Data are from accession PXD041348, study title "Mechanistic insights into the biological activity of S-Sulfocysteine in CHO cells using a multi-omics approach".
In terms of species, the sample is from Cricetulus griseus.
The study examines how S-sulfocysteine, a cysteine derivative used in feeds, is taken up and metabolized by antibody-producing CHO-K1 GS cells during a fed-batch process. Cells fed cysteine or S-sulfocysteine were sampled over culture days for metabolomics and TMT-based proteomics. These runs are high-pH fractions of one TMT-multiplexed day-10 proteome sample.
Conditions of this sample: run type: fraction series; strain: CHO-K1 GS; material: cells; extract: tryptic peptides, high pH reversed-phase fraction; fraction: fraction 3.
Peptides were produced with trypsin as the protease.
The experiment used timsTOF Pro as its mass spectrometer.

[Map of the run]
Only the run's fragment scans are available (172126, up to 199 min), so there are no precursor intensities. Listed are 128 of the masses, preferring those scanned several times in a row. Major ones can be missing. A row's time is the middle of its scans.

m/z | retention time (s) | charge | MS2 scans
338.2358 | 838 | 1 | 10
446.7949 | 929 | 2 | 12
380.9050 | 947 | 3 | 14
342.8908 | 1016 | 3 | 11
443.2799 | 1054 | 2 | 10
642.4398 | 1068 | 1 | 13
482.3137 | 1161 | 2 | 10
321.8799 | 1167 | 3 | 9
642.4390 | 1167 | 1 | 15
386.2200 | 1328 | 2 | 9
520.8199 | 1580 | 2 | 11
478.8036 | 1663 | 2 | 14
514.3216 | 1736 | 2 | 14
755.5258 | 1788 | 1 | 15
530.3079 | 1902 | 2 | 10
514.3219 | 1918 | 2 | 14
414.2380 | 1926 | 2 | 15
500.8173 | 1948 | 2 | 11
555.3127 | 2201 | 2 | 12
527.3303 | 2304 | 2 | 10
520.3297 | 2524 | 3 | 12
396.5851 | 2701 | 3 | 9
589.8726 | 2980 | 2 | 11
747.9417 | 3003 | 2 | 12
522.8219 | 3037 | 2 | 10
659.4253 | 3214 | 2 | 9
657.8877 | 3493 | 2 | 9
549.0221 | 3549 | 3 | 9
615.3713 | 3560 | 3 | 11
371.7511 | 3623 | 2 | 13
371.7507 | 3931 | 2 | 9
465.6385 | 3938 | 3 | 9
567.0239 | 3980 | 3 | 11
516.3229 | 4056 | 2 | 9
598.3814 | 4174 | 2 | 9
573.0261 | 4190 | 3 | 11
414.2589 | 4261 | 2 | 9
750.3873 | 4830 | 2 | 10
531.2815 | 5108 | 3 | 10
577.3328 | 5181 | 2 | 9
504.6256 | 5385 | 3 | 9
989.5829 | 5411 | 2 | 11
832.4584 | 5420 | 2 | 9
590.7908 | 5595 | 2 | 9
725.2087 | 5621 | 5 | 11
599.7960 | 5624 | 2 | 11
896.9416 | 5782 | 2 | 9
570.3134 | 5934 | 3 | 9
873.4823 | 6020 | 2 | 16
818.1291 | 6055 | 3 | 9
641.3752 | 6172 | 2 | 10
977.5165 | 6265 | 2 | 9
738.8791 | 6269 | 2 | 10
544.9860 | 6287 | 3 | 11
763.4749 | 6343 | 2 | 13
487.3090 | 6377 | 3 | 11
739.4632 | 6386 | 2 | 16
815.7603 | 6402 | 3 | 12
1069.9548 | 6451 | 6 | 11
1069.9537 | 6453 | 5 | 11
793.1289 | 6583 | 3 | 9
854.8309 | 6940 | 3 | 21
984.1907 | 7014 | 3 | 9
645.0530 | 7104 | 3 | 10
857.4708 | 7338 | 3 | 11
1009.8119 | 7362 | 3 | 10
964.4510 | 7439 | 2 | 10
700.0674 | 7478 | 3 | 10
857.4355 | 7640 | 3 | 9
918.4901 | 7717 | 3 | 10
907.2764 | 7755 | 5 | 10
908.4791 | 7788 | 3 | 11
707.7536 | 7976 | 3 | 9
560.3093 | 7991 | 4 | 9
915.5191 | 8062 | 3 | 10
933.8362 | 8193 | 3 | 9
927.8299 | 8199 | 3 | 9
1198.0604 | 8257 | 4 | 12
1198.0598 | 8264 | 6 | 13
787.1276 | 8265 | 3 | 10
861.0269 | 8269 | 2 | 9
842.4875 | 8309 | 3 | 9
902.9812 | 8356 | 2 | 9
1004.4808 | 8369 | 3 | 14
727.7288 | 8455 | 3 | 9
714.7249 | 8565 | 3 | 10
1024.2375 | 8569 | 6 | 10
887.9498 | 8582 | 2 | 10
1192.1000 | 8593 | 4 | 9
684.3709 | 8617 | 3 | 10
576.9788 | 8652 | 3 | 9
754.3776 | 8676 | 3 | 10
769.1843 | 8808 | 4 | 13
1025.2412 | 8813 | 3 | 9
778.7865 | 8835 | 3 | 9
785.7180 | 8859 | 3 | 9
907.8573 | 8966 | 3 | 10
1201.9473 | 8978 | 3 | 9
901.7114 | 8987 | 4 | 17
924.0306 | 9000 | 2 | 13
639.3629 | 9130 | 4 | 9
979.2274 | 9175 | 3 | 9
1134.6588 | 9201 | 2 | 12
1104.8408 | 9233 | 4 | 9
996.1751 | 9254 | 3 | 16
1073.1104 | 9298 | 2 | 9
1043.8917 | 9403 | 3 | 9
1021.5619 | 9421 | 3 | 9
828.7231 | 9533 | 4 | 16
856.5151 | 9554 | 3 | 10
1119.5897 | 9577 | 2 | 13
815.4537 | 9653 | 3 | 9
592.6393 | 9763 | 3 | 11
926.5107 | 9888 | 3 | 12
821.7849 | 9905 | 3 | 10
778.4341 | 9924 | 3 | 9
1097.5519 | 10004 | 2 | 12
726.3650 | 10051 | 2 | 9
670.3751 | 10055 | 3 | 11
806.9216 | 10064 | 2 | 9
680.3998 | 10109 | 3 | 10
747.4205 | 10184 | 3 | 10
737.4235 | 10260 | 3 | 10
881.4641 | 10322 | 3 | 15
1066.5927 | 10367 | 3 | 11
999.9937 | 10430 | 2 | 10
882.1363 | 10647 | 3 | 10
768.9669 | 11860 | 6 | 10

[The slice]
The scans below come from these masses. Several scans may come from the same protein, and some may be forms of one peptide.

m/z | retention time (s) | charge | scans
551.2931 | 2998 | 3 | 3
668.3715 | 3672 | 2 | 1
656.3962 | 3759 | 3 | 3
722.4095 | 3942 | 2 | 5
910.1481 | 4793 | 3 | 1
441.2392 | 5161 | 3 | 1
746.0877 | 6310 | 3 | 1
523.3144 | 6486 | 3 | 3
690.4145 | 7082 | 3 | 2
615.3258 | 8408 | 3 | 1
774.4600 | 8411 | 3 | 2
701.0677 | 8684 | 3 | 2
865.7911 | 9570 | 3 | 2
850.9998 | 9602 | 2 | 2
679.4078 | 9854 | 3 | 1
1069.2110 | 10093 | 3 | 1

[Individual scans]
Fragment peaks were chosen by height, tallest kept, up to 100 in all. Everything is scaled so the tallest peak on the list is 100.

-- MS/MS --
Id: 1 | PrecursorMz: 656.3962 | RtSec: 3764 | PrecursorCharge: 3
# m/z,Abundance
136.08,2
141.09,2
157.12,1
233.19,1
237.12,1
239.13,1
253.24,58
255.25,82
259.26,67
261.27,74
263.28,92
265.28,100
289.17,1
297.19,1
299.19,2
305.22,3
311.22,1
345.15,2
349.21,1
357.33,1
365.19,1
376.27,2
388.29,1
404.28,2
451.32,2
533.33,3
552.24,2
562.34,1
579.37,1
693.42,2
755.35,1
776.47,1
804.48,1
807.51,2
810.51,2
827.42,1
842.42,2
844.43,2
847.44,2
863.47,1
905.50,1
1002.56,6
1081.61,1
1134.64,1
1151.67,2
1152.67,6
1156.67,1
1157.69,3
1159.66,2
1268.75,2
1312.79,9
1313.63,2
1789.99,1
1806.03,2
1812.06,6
Best hit: (tmtpro)-VEK(tmtpro)PPDNQK(tmtpro)
Match probability: 90%
From: THO complex subunit 2 (Thoc2, A0A8C2M7L1)
Identified fragments: {"y1 +K(tmtpro)": 451.32, "y2 +Q": 579.37, "y3 +N": 693.42, "y5 +PD": 905.50, "y6 +P": 1002.56, "b1 +(tmtpro)-V": 404.28, "b2 +E": 533.33, "y2-NH3": 562.34}

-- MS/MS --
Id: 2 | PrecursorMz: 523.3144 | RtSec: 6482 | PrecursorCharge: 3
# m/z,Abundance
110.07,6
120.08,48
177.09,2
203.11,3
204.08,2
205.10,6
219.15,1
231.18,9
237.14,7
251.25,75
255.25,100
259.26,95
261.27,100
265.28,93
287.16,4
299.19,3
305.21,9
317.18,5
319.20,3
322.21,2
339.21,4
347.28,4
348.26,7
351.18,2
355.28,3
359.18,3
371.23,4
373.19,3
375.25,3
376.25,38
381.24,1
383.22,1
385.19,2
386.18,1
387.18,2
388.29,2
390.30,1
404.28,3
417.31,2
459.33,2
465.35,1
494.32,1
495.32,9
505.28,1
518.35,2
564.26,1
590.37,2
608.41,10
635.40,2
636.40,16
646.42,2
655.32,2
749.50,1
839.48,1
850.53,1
Best hit: unassigned

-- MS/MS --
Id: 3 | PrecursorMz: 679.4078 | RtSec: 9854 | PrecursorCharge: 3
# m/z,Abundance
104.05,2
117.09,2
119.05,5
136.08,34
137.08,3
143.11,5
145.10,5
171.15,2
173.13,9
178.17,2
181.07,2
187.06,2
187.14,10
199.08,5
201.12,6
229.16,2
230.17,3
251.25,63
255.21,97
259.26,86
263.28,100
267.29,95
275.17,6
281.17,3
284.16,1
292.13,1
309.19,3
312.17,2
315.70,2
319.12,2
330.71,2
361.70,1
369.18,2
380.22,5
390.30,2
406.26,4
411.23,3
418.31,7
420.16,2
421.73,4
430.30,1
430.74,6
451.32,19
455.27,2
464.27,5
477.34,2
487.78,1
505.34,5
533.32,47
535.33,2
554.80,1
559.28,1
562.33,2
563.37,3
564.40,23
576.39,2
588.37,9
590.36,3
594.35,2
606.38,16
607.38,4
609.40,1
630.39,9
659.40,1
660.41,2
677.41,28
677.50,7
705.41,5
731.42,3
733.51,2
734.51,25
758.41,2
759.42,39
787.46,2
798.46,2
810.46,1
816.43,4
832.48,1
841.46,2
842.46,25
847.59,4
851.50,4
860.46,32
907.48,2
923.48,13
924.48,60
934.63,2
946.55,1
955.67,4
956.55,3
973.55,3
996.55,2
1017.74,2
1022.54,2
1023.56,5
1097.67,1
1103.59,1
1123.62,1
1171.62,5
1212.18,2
Best hit: (tmtpro)-LDPETLESLGLIK(tmtpro)
Match probability: 99%
From: THO complex subunit 2 (Thoc2, A0A8C2M7L1)
Identified fragments: {"y1 +K(tmtpro)": 451.32, "y2 +I": 564.40, "y3 +L": 677.50, "y4 +G": 734.51, "y5 +L": 847.59, "y6 +S": 934.63, "b1 +(tmtpro)-L": 418.31, "b2 +D": 533.32, "b4 +PE": 759.42, "b5 +T": 860.46, "b6 +L": 973.55, "y9-H2O(2+)": 630.39, "b5-H2O": 842.46, "b8-H2O": 1171.62, "a1": 390.30, "a2": 505.34, "a4": 731.42}

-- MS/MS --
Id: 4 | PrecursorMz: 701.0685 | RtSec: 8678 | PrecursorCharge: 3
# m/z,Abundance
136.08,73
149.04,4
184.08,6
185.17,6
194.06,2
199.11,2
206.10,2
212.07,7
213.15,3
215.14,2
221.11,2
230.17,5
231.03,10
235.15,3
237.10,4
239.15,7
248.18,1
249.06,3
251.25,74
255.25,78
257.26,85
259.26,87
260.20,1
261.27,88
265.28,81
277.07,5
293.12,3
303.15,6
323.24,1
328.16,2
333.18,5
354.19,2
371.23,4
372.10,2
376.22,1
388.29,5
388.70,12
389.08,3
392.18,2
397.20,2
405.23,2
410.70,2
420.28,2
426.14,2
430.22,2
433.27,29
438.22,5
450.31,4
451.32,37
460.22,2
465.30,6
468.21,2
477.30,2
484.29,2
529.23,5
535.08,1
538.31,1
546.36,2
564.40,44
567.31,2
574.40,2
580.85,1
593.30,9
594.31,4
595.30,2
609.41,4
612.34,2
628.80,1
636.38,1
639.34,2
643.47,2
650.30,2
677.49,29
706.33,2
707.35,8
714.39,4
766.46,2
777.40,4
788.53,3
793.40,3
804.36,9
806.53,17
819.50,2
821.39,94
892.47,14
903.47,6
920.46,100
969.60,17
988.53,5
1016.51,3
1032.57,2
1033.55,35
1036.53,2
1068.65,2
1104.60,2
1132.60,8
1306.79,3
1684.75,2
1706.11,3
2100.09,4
Best hit: (tmtpro)-QC(cam)NNVLVYELLK(tmtpro)
Match probability: 99%
From: M-phase phosphoprotein 8 (I79_008513, G3HDG7)
Identified fragments: {"y1 +K(tmtpro)": 451.32, "y2 +L": 564.40, "y3 +L": 677.49, "y4 +E": 806.53, "y5 +Y": 969.60, "b1 +(tmtpro)-Q": 433.27, "b2 +C(cam)": 593.30, "b3 +N": 707.35, "b4 +N": 821.39, "b5 +V": 920.46, "b6 +L": 1033.55, "b7 +V": 1132.60, "y4-H2O": 788.53, "b4-NH3": 804.36, "b6-NH3": 1016.51, "a4": 793.40, "a5": 892.47, "int NNV": 328.16, "int LVY": 376.22, "immonium Y": 136.08}

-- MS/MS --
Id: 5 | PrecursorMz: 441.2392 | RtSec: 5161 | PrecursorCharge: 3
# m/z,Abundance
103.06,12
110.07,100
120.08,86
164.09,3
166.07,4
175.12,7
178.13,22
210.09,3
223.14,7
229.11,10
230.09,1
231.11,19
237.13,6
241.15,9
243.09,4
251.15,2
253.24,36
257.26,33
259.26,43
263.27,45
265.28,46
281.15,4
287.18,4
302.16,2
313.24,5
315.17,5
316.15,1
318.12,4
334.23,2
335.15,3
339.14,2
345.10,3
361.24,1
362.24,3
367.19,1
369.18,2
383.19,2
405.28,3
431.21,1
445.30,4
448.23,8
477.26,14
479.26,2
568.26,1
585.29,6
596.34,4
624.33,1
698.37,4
Best hit: (tmtpro)-GDFLHLC(cam)R
Match probability: 99%
From: THO complex subunit 2 (Thoc2, A0A8C2M7L1)
Identified fragments: {"y1 +R": 175.12, "y2 +C(cam)": 335.15, "y3 +L": 448.23, "y4 +H": 585.29, "y5 +L": 698.37, "b1 +(tmtpro)-G": 362.24, "b2 +D": 477.26, "b3 +F": 624.33, "y2-NH3": 318.12, "y3-NH3": 431.21, "y4-NH3": 568.26, "a1": 334.23, "a3": 596.34, "int LH": 251.15, "immonium H": 110.07, "immonium F": 120.08}

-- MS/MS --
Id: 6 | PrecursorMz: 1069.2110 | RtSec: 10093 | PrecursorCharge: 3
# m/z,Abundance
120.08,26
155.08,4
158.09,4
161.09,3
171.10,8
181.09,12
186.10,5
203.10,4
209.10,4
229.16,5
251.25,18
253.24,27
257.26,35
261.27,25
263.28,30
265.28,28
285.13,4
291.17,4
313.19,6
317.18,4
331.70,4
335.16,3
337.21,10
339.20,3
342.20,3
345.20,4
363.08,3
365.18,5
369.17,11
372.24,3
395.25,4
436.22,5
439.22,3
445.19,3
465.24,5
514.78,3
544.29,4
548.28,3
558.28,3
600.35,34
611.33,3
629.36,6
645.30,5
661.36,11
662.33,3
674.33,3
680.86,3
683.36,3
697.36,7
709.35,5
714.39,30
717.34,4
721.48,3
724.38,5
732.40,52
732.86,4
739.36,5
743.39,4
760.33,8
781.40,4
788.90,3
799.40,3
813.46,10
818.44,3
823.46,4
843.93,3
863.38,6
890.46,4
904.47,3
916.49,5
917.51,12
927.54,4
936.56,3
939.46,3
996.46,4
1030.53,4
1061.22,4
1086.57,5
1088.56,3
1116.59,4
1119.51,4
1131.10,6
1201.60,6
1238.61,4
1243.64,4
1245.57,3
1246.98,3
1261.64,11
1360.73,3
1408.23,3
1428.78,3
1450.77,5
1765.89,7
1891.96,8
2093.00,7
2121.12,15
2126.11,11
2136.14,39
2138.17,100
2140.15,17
Best hit: (tmtpro)-C(cam)PVAPSPTFVSTDDLLDC(cam)LVNPQVTR
Match probability: 90%
From: HSPB1-associated protein 1 (Hspbap1, A0A9J7GXQ0)
Identified fragments: {"y5": 600.35, "y6 +N": 714.39, "y7 +V": 813.46, "y9 +C(cam)L": 1086.57, "y10 +D": 1201.60, "b1 +(tmtpro)-C(cam)": 465.24, "b3 +PV": 661.36, "b4 +A": 732.40, "b6 +PS": 916.49, "b9 +PTF": 1261.64, "b10 +V": 1360.73, "b15": 1891.96, "y1-NH3": 158.09, "y6-NH3": 697.36, "b2-H2O": 544.29, "b9-H2O": 1243.64, "int TDDL": 445.19, "immonium F": 120.08}

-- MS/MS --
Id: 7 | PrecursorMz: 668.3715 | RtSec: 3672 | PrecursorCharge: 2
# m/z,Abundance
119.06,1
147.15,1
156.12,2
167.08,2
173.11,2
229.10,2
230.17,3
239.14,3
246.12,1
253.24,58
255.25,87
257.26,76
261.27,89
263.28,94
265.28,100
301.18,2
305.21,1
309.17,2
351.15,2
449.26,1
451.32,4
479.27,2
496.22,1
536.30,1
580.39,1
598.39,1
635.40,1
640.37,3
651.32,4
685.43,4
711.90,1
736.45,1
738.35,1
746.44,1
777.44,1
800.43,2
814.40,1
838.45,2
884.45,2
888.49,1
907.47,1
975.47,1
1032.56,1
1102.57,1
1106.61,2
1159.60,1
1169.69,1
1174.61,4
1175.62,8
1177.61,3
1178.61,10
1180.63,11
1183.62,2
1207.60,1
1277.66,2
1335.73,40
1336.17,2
Best hit: (tmtpro)-GSSDSFK(tmtpro)
Match probability: 90%
From: THO complex subunit 2 (Thoc2, A0A8C2M7L1)
Identified fragments: {"y1 +K(tmtpro)": 451.32, "y2 +F": 598.39, "y3 +S": 685.43, "y4 +D": 800.43, "b2 +(tmtpro)-GS": 449.26, "b3 +S": 536.30, "b4 +D": 651.32, "b5 +S": 738.35, "precursor": 1335.73, "whole tag": 305.21}

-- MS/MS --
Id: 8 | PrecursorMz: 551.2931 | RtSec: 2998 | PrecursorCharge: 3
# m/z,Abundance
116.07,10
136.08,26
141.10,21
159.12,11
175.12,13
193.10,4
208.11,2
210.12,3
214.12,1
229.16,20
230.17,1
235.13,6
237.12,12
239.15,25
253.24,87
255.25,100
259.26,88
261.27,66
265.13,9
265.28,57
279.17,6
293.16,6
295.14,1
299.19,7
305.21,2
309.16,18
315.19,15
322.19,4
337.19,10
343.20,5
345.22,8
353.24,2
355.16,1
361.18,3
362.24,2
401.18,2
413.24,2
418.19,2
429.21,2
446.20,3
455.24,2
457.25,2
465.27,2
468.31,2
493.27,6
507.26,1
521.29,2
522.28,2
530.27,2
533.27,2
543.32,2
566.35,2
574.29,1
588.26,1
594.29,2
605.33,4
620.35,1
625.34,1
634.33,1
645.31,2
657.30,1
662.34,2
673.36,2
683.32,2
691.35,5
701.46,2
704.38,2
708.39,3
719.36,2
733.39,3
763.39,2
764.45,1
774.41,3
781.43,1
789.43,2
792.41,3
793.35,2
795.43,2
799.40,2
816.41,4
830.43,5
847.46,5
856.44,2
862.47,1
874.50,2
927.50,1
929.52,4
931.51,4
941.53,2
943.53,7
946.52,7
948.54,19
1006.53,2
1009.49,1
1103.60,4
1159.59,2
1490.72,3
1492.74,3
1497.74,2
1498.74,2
Best hit: none found

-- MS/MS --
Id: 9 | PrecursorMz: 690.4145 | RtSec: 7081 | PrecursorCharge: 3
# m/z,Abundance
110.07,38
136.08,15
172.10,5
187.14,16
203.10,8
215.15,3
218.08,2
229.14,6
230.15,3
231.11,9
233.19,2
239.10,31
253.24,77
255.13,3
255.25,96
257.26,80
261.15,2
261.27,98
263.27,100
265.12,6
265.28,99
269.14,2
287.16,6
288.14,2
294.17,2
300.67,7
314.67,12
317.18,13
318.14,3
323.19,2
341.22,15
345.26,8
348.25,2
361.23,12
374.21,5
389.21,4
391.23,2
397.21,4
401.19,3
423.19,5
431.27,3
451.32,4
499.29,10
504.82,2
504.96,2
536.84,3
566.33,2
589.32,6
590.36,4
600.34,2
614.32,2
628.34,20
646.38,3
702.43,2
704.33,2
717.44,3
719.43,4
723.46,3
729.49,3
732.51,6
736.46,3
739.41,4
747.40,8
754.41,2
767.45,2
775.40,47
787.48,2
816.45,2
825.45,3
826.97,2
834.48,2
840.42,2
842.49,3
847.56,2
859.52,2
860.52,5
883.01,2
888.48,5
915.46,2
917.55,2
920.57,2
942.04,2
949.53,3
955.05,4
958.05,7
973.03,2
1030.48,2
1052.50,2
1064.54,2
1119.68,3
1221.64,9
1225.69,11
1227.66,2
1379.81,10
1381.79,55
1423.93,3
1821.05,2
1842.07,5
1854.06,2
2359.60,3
Best hit: unassigned

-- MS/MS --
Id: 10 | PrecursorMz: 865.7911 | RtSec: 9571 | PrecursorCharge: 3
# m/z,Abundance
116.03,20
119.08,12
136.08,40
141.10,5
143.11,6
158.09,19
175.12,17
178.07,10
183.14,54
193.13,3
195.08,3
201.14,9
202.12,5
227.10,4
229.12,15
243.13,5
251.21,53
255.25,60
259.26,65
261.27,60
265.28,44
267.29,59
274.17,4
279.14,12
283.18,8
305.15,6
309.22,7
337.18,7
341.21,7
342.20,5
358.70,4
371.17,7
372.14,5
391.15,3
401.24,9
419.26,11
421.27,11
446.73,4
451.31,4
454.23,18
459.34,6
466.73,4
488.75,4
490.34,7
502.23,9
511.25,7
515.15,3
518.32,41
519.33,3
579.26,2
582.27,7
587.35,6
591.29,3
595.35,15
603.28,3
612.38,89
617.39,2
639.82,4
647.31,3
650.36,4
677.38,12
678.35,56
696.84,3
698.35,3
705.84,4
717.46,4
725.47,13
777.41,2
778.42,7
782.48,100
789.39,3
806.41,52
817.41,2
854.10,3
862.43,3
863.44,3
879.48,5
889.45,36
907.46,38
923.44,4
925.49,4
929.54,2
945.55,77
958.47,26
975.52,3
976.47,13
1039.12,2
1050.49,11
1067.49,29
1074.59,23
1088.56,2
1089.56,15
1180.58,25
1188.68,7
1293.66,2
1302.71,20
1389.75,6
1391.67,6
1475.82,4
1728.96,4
Best hit: (tmtpro)-NVC(cam)QTC(cam)LLDLEYGLPIQVR
Match probability: 99%
From: Pre-mRNA-splicing factor RBM22 (Rbm22, A0A8C2MDD4)
Identified fragments: {"y1 +R": 175.12, "y5": 612.38, "y6 +L": 725.47, "y7 +G": 782.48, "y8 +Y": 945.55, "y9 +E": 1074.59, "y11 +DL": 1302.71, "b1 +(tmtpro)-N": 419.26, "b2 +V": 518.32, "b3 +C(cam)": 678.35, "b4 +Q": 806.41, "b5 +T": 907.46, "b6 +C(cam)": 1067.49, "b7 +L": 1180.58, "b8 +L": 1293.66, "y1-NH3": 158.09, "y5-NH3": 595.35, "b4-NH3": 789.39, "b5-H2O": 889.45, "b9-NH3": 1391.67, "a2": 490.34, "a3": 650.36, "a4": 778.42, "int LE": 243.13, "int LLD": 342.20, "int C(cam)LLD": 502.23, "immonium Y": 136.08}

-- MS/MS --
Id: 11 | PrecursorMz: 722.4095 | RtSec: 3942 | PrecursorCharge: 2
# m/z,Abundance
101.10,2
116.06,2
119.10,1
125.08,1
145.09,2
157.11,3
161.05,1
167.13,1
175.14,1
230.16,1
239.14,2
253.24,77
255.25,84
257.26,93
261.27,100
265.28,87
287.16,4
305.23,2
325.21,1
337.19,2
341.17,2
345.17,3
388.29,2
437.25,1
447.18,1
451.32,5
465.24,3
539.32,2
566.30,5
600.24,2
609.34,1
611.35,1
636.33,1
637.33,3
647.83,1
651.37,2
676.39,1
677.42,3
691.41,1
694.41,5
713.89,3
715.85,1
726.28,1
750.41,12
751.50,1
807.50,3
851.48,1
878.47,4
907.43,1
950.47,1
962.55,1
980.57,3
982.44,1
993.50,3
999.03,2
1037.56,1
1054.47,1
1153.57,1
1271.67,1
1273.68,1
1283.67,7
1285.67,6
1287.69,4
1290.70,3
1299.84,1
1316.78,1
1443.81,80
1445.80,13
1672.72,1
Best hit: (tmtpro)-C(cam)TALQDK(tmtpro)
Match probability: 90%
From: THO complex subunit 2 (Thoc2, A0A8C2M7L1)
Identified fragments: {"y1 +K(tmtpro)": 451.32, "y3 +QD": 694.41, "y4 +L": 807.50, "b1 +(tmtpro)-C(cam)": 465.24, "b2 +T": 566.30, "b3 +A": 637.33, "b4 +L": 750.41, "b5 +Q": 878.47, "b6 +D": 993.50, "y3-H2O": 676.39, "y6-NH3": 962.55, "a1": 437.25, "a3": 609.34, "precursor-NH3(2+)": 713.89, "precursor": 1443.81}

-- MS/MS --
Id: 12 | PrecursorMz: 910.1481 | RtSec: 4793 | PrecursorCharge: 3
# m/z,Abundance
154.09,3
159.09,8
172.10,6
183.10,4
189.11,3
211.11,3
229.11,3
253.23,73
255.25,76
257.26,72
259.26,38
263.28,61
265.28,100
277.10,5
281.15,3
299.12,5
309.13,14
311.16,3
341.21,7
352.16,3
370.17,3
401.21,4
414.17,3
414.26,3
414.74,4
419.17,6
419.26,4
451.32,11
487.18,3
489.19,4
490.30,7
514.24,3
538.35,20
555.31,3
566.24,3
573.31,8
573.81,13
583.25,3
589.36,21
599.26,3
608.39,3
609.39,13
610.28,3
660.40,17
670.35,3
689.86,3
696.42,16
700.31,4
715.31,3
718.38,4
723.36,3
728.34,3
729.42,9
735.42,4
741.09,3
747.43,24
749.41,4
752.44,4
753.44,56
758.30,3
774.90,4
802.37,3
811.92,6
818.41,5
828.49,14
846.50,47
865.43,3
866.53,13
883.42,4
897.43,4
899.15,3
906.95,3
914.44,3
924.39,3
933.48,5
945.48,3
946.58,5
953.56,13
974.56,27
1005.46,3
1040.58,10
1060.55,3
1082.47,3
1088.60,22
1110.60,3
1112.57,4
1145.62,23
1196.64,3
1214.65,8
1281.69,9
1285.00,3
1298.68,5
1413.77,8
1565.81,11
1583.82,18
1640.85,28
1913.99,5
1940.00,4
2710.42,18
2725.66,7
Best hit: (tmtpro)-NAVASVQNGPGGGTSSSSLGSASK(tmtpro)
Match probability: 99%
From: THO complex subunit 2 (Thoc2, A0A8C2M7L1)
Identified fragments: {"y1 +K(tmtpro)": 451.32, "y2 +S": 538.35, "y3 +A": 609.39, "y4 +S": 696.42, "y5 +G": 753.44, "y6 +L": 866.53, "y7 +S": 953.56, "y8 +S": 1040.58, "y10 +SS": 1214.65, "y15": 1583.82, "y16 +G": 1640.85, "b1 +(tmtpro)-N": 419.26, "b2 +A": 490.30, "b3 +V": 589.36, "b4 +A": 660.40, "b5 +S": 747.43, "b6 +V": 846.50, "b7 +Q": 974.56, "b8 +N": 1088.60, "b9 +G": 1145.62, "b13": 1413.77, "y5-H2O": 735.42, "y9-NH3": 1110.60, "y9-H2O(2+)": 555.31, "y10-H2O": 1196.64, "y11-NH3": 1298.68, "y15-H2O": 1565.81, "y16-H2O(2+)": 811.92, "b5-H2O": 729.42, "b6-H2O": 828.49, "b11-H2O": 1281.69, "int PGGGT": 370.17}

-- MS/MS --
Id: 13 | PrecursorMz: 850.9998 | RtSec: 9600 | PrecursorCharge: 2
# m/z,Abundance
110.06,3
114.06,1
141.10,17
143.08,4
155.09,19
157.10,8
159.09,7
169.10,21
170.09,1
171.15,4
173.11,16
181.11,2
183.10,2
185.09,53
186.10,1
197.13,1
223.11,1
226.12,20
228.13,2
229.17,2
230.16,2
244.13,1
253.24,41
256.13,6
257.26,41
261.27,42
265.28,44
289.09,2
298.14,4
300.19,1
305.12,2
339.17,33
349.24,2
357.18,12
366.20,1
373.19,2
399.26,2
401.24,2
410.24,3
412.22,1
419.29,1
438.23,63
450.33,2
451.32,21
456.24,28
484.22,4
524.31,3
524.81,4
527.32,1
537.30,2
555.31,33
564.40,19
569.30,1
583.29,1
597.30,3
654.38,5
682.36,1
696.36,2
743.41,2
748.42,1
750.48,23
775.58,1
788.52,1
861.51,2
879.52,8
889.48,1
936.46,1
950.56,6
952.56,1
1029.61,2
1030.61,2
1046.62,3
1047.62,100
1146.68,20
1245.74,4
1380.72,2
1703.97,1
Best hit: (ac)-AAATVVVPAEWIK(tmtpro)
Match probability: 99%
From: THO complex subunit 2 (Thoc2, A0A8C2M7L1)
Identified fragments: {"y1 +K(tmtpro)": 451.32, "y2 +I": 564.40, "y3 +W": 750.48, "y4 +E": 879.52, "y5 +A": 950.56, "y6 +P": 1047.62, "y6(2+)": 524.31, "y7 +V": 1146.68, "y8 +V": 1245.74, "b1 +(ac)-A": 114.06, "b2 +A": 185.09, "b3 +A": 256.13, "b4 +T": 357.18, "b5 +V": 456.24, "b6 +V": 555.31, "b7 +V": 654.38, "y4-H2O": 861.51, "y6-H2O": 1029.61, "b4-H2O": 339.17, "b5-H2O": 438.23, "b6-H2O": 537.30, "a2": 157.10, "a3": 228.13, "a6": 527.32, "int AA": 143.08, "int VP": 197.13, "int AAT-H2O": 226.12, "int AAT": 244.13, "int PAE": 298.14, "int TVVV": 399.26, "int PAEW": 484.22, "int PAEWI": 597.30, "immonium W": 159.09, "y6-H2O+i": 1030.61}

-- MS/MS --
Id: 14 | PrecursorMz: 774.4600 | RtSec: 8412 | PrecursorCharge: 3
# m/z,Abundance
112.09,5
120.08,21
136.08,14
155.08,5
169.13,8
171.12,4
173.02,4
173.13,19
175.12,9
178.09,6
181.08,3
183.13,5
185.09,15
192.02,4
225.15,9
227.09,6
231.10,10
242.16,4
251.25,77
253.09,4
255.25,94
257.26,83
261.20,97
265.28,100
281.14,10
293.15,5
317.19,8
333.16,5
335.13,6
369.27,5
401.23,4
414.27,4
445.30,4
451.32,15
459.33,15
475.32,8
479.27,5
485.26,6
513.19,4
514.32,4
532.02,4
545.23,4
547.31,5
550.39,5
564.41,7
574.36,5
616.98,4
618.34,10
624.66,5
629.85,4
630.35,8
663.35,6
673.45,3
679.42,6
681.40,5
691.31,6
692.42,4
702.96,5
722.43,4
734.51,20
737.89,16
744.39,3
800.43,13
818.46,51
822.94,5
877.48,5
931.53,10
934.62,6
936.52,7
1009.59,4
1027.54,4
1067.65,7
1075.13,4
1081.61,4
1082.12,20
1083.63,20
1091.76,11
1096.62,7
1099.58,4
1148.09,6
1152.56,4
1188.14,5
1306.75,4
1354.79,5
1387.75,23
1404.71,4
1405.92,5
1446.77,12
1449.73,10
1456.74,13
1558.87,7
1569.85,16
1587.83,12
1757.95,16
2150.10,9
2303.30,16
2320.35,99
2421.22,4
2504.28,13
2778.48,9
Relative to scan 3, this peptide measures about 285.16 Da heavier. Recurring here: that scan's y1, y2, y4 and y6. Shifted by that mass: scan 3's b2 to 818.46 (b4 here).
Best hit: (tmtpro)-ERLDPETLESLGLIK(tmtpro)
Match probability: 98%
From: THO complex subunit 2 (Thoc2, A0A8C2M7L1)
Identified fragments: {"y1 +K(tmtpro)": 451.32, "y2 +I": 564.41, "y4 +GL": 734.51, "y6 +SL": 934.62, "b4": 818.46, "b8(2+)": 629.85, "b9 +E": 1387.75, "b10(2+) +S": 737.89, "b11 +L": 1587.83, "b12(2+) +G": 822.94, "b13 +L": 1757.95, "b4-NH3(2+)": 401.23, "b6-NH3": 1027.54, "b10-H2O": 1456.74, "b11-H2O": 1569.85, "immonium R-NH3": 112.09}

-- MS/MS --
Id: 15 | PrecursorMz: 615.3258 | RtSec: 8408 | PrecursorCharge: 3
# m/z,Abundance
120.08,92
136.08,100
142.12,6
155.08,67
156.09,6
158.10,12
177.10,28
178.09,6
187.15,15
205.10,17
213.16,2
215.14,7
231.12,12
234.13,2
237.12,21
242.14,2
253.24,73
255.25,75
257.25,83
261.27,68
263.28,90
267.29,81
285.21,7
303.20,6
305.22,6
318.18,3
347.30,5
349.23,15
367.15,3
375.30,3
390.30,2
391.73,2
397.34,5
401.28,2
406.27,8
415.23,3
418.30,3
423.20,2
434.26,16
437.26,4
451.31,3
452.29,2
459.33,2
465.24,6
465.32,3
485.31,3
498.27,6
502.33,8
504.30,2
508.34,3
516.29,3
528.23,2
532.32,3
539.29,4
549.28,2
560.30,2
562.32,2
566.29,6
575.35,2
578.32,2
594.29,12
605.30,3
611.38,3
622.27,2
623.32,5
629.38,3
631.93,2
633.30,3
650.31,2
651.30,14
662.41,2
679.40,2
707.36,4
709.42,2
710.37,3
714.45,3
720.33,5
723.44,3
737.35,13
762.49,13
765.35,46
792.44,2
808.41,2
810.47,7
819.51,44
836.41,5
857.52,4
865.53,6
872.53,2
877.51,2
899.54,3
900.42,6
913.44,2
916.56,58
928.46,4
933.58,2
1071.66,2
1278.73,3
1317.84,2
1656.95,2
Best hit: (tmtpro)-EC(cam)GNYPGFLTILR
Match probability: 99%
From: THO complex subunit 2 (Thoc2, A0A8C2M7L1)
Identified fragments: {"y3 +ILR": 401.28, "y4 +T": 502.33, "y6 +FL": 762.49, "y7 +G": 819.51, "y8 +P": 916.56, "b1 +(tmtpro)-E": 434.26, "b2 +C(cam)": 594.29, "b3 +G": 651.30, "b4 +N": 765.35, "y1-NH3": 158.10, "y4-NH3": 485.31, "y8-NH3": 899.54, "b3-H2O": 633.30, "a1": 406.27, "a2": 566.29, "a3": 623.32, "a4": 737.35, "int GFL": 318.18, "int PGFL": 415.23, "immonium F": 120.08, "immonium Y": 136.08, "whole tag": 305.22}

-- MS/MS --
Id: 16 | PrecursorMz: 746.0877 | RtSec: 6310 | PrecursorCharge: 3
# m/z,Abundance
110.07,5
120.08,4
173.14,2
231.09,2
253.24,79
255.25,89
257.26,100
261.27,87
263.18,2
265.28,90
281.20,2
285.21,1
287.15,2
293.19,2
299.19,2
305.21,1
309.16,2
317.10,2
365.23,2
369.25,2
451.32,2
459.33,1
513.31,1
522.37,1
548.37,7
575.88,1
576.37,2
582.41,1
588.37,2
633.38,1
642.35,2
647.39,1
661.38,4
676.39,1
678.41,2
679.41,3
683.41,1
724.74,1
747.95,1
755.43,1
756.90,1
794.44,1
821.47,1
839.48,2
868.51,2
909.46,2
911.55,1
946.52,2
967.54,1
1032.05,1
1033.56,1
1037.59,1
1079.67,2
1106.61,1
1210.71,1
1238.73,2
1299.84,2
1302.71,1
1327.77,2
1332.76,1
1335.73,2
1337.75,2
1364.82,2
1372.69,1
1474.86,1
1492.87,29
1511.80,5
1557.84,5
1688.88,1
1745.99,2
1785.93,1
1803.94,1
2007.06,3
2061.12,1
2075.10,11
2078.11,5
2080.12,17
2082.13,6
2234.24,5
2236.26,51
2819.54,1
Best hit: (tmtpro)-DAGLSFK(tmtpro)DDMPK(tmtpro)
Match probability: 90%
From: Pre-mRNA-splicing factor RBM22 (Rbm22, A0A8C2MDD4)
Identified fragments: {"y1 +K(tmtpro)": 451.32, "y2 +P": 548.37, "y3 +M": 679.41, "y4 +D": 794.44, "y5 +D": 909.46, "y10": 1745.99, "b4": 661.38, "b7 +SFK(tmtpro)": 1327.77, "b9 +DD": 1557.84, "b10 +M": 1688.88, "b11 +P": 1785.93, "precursor": 2236.26, "immonium F": 120.08, "whole tag": 305.21}

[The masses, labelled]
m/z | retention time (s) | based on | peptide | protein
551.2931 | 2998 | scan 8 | unknown | -
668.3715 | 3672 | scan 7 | (tmtpro)-GSSDSFK(tmtpro) | Thoc2
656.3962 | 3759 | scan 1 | (tmtpro)-VEK(tmtpro)PPDNQK(tmtpro) | Thoc2
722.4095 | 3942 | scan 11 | (tmtpro)-C(cam)TALQDK(tmtpro) | Thoc2
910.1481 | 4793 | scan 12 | (tmtpro)-NAVASVQNGPGGGTSSSSLGSASK(tmtpro) | Thoc2
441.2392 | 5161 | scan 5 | (tmtpro)-GDFLHLC(cam)R | Thoc2
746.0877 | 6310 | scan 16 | (tmtpro)-DAGLSFK(tmtpro)DDMPK(tmtpro) | Rbm22
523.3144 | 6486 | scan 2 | unknown | -
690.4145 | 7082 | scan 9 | unknown | -
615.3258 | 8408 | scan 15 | (tmtpro)-EC(cam)GNYPGFLTILR | Thoc2
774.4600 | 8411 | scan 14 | (tmtpro)-ERLDPETLESLGLIK(tmtpro) | Thoc2
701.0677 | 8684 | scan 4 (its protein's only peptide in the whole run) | (tmtpro)-QC(cam)NNVLVYELLK(tmtpro) | M-phase phosphoprotein 8 (G3HDG7) (rests on one peptide)
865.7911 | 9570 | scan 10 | (tmtpro)-NVC(cam)QTC(cam)LLDLEYGLPIQVR | Rbm22
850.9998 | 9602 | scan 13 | (ac)-AAATVVVPAEWIK(tmtpro) | Thoc2
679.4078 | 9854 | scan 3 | (tmtpro)-LDPETLESLGLIK(tmtpro) | Thoc2
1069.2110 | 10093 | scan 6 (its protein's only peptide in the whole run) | (tmtpro)-C(cam)PVAPSPTFVSTDDLLDC(cam)LVNPQVTR | Hspbap1 (rests on one peptide)

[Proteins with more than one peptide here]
- Scans 1, 3, 5, 7, 11, 12, 13, 14 and 15: 9 peptides of THO complex subunit 2 (Thoc2, A0A8C2M7L1). These scans cover residues 2-14, 22-29, 125-139, 337-345, 931-937, 1063-1075, 1195-1218 and 1567-1573 of its 1620 residues.
- Scans 10 and 16: 2 peptides of Pre-mRNA-splicing factor RBM22 (Rbm22, A0A8C2MDD4). These scans cover residues 79-109 of its 420 residues.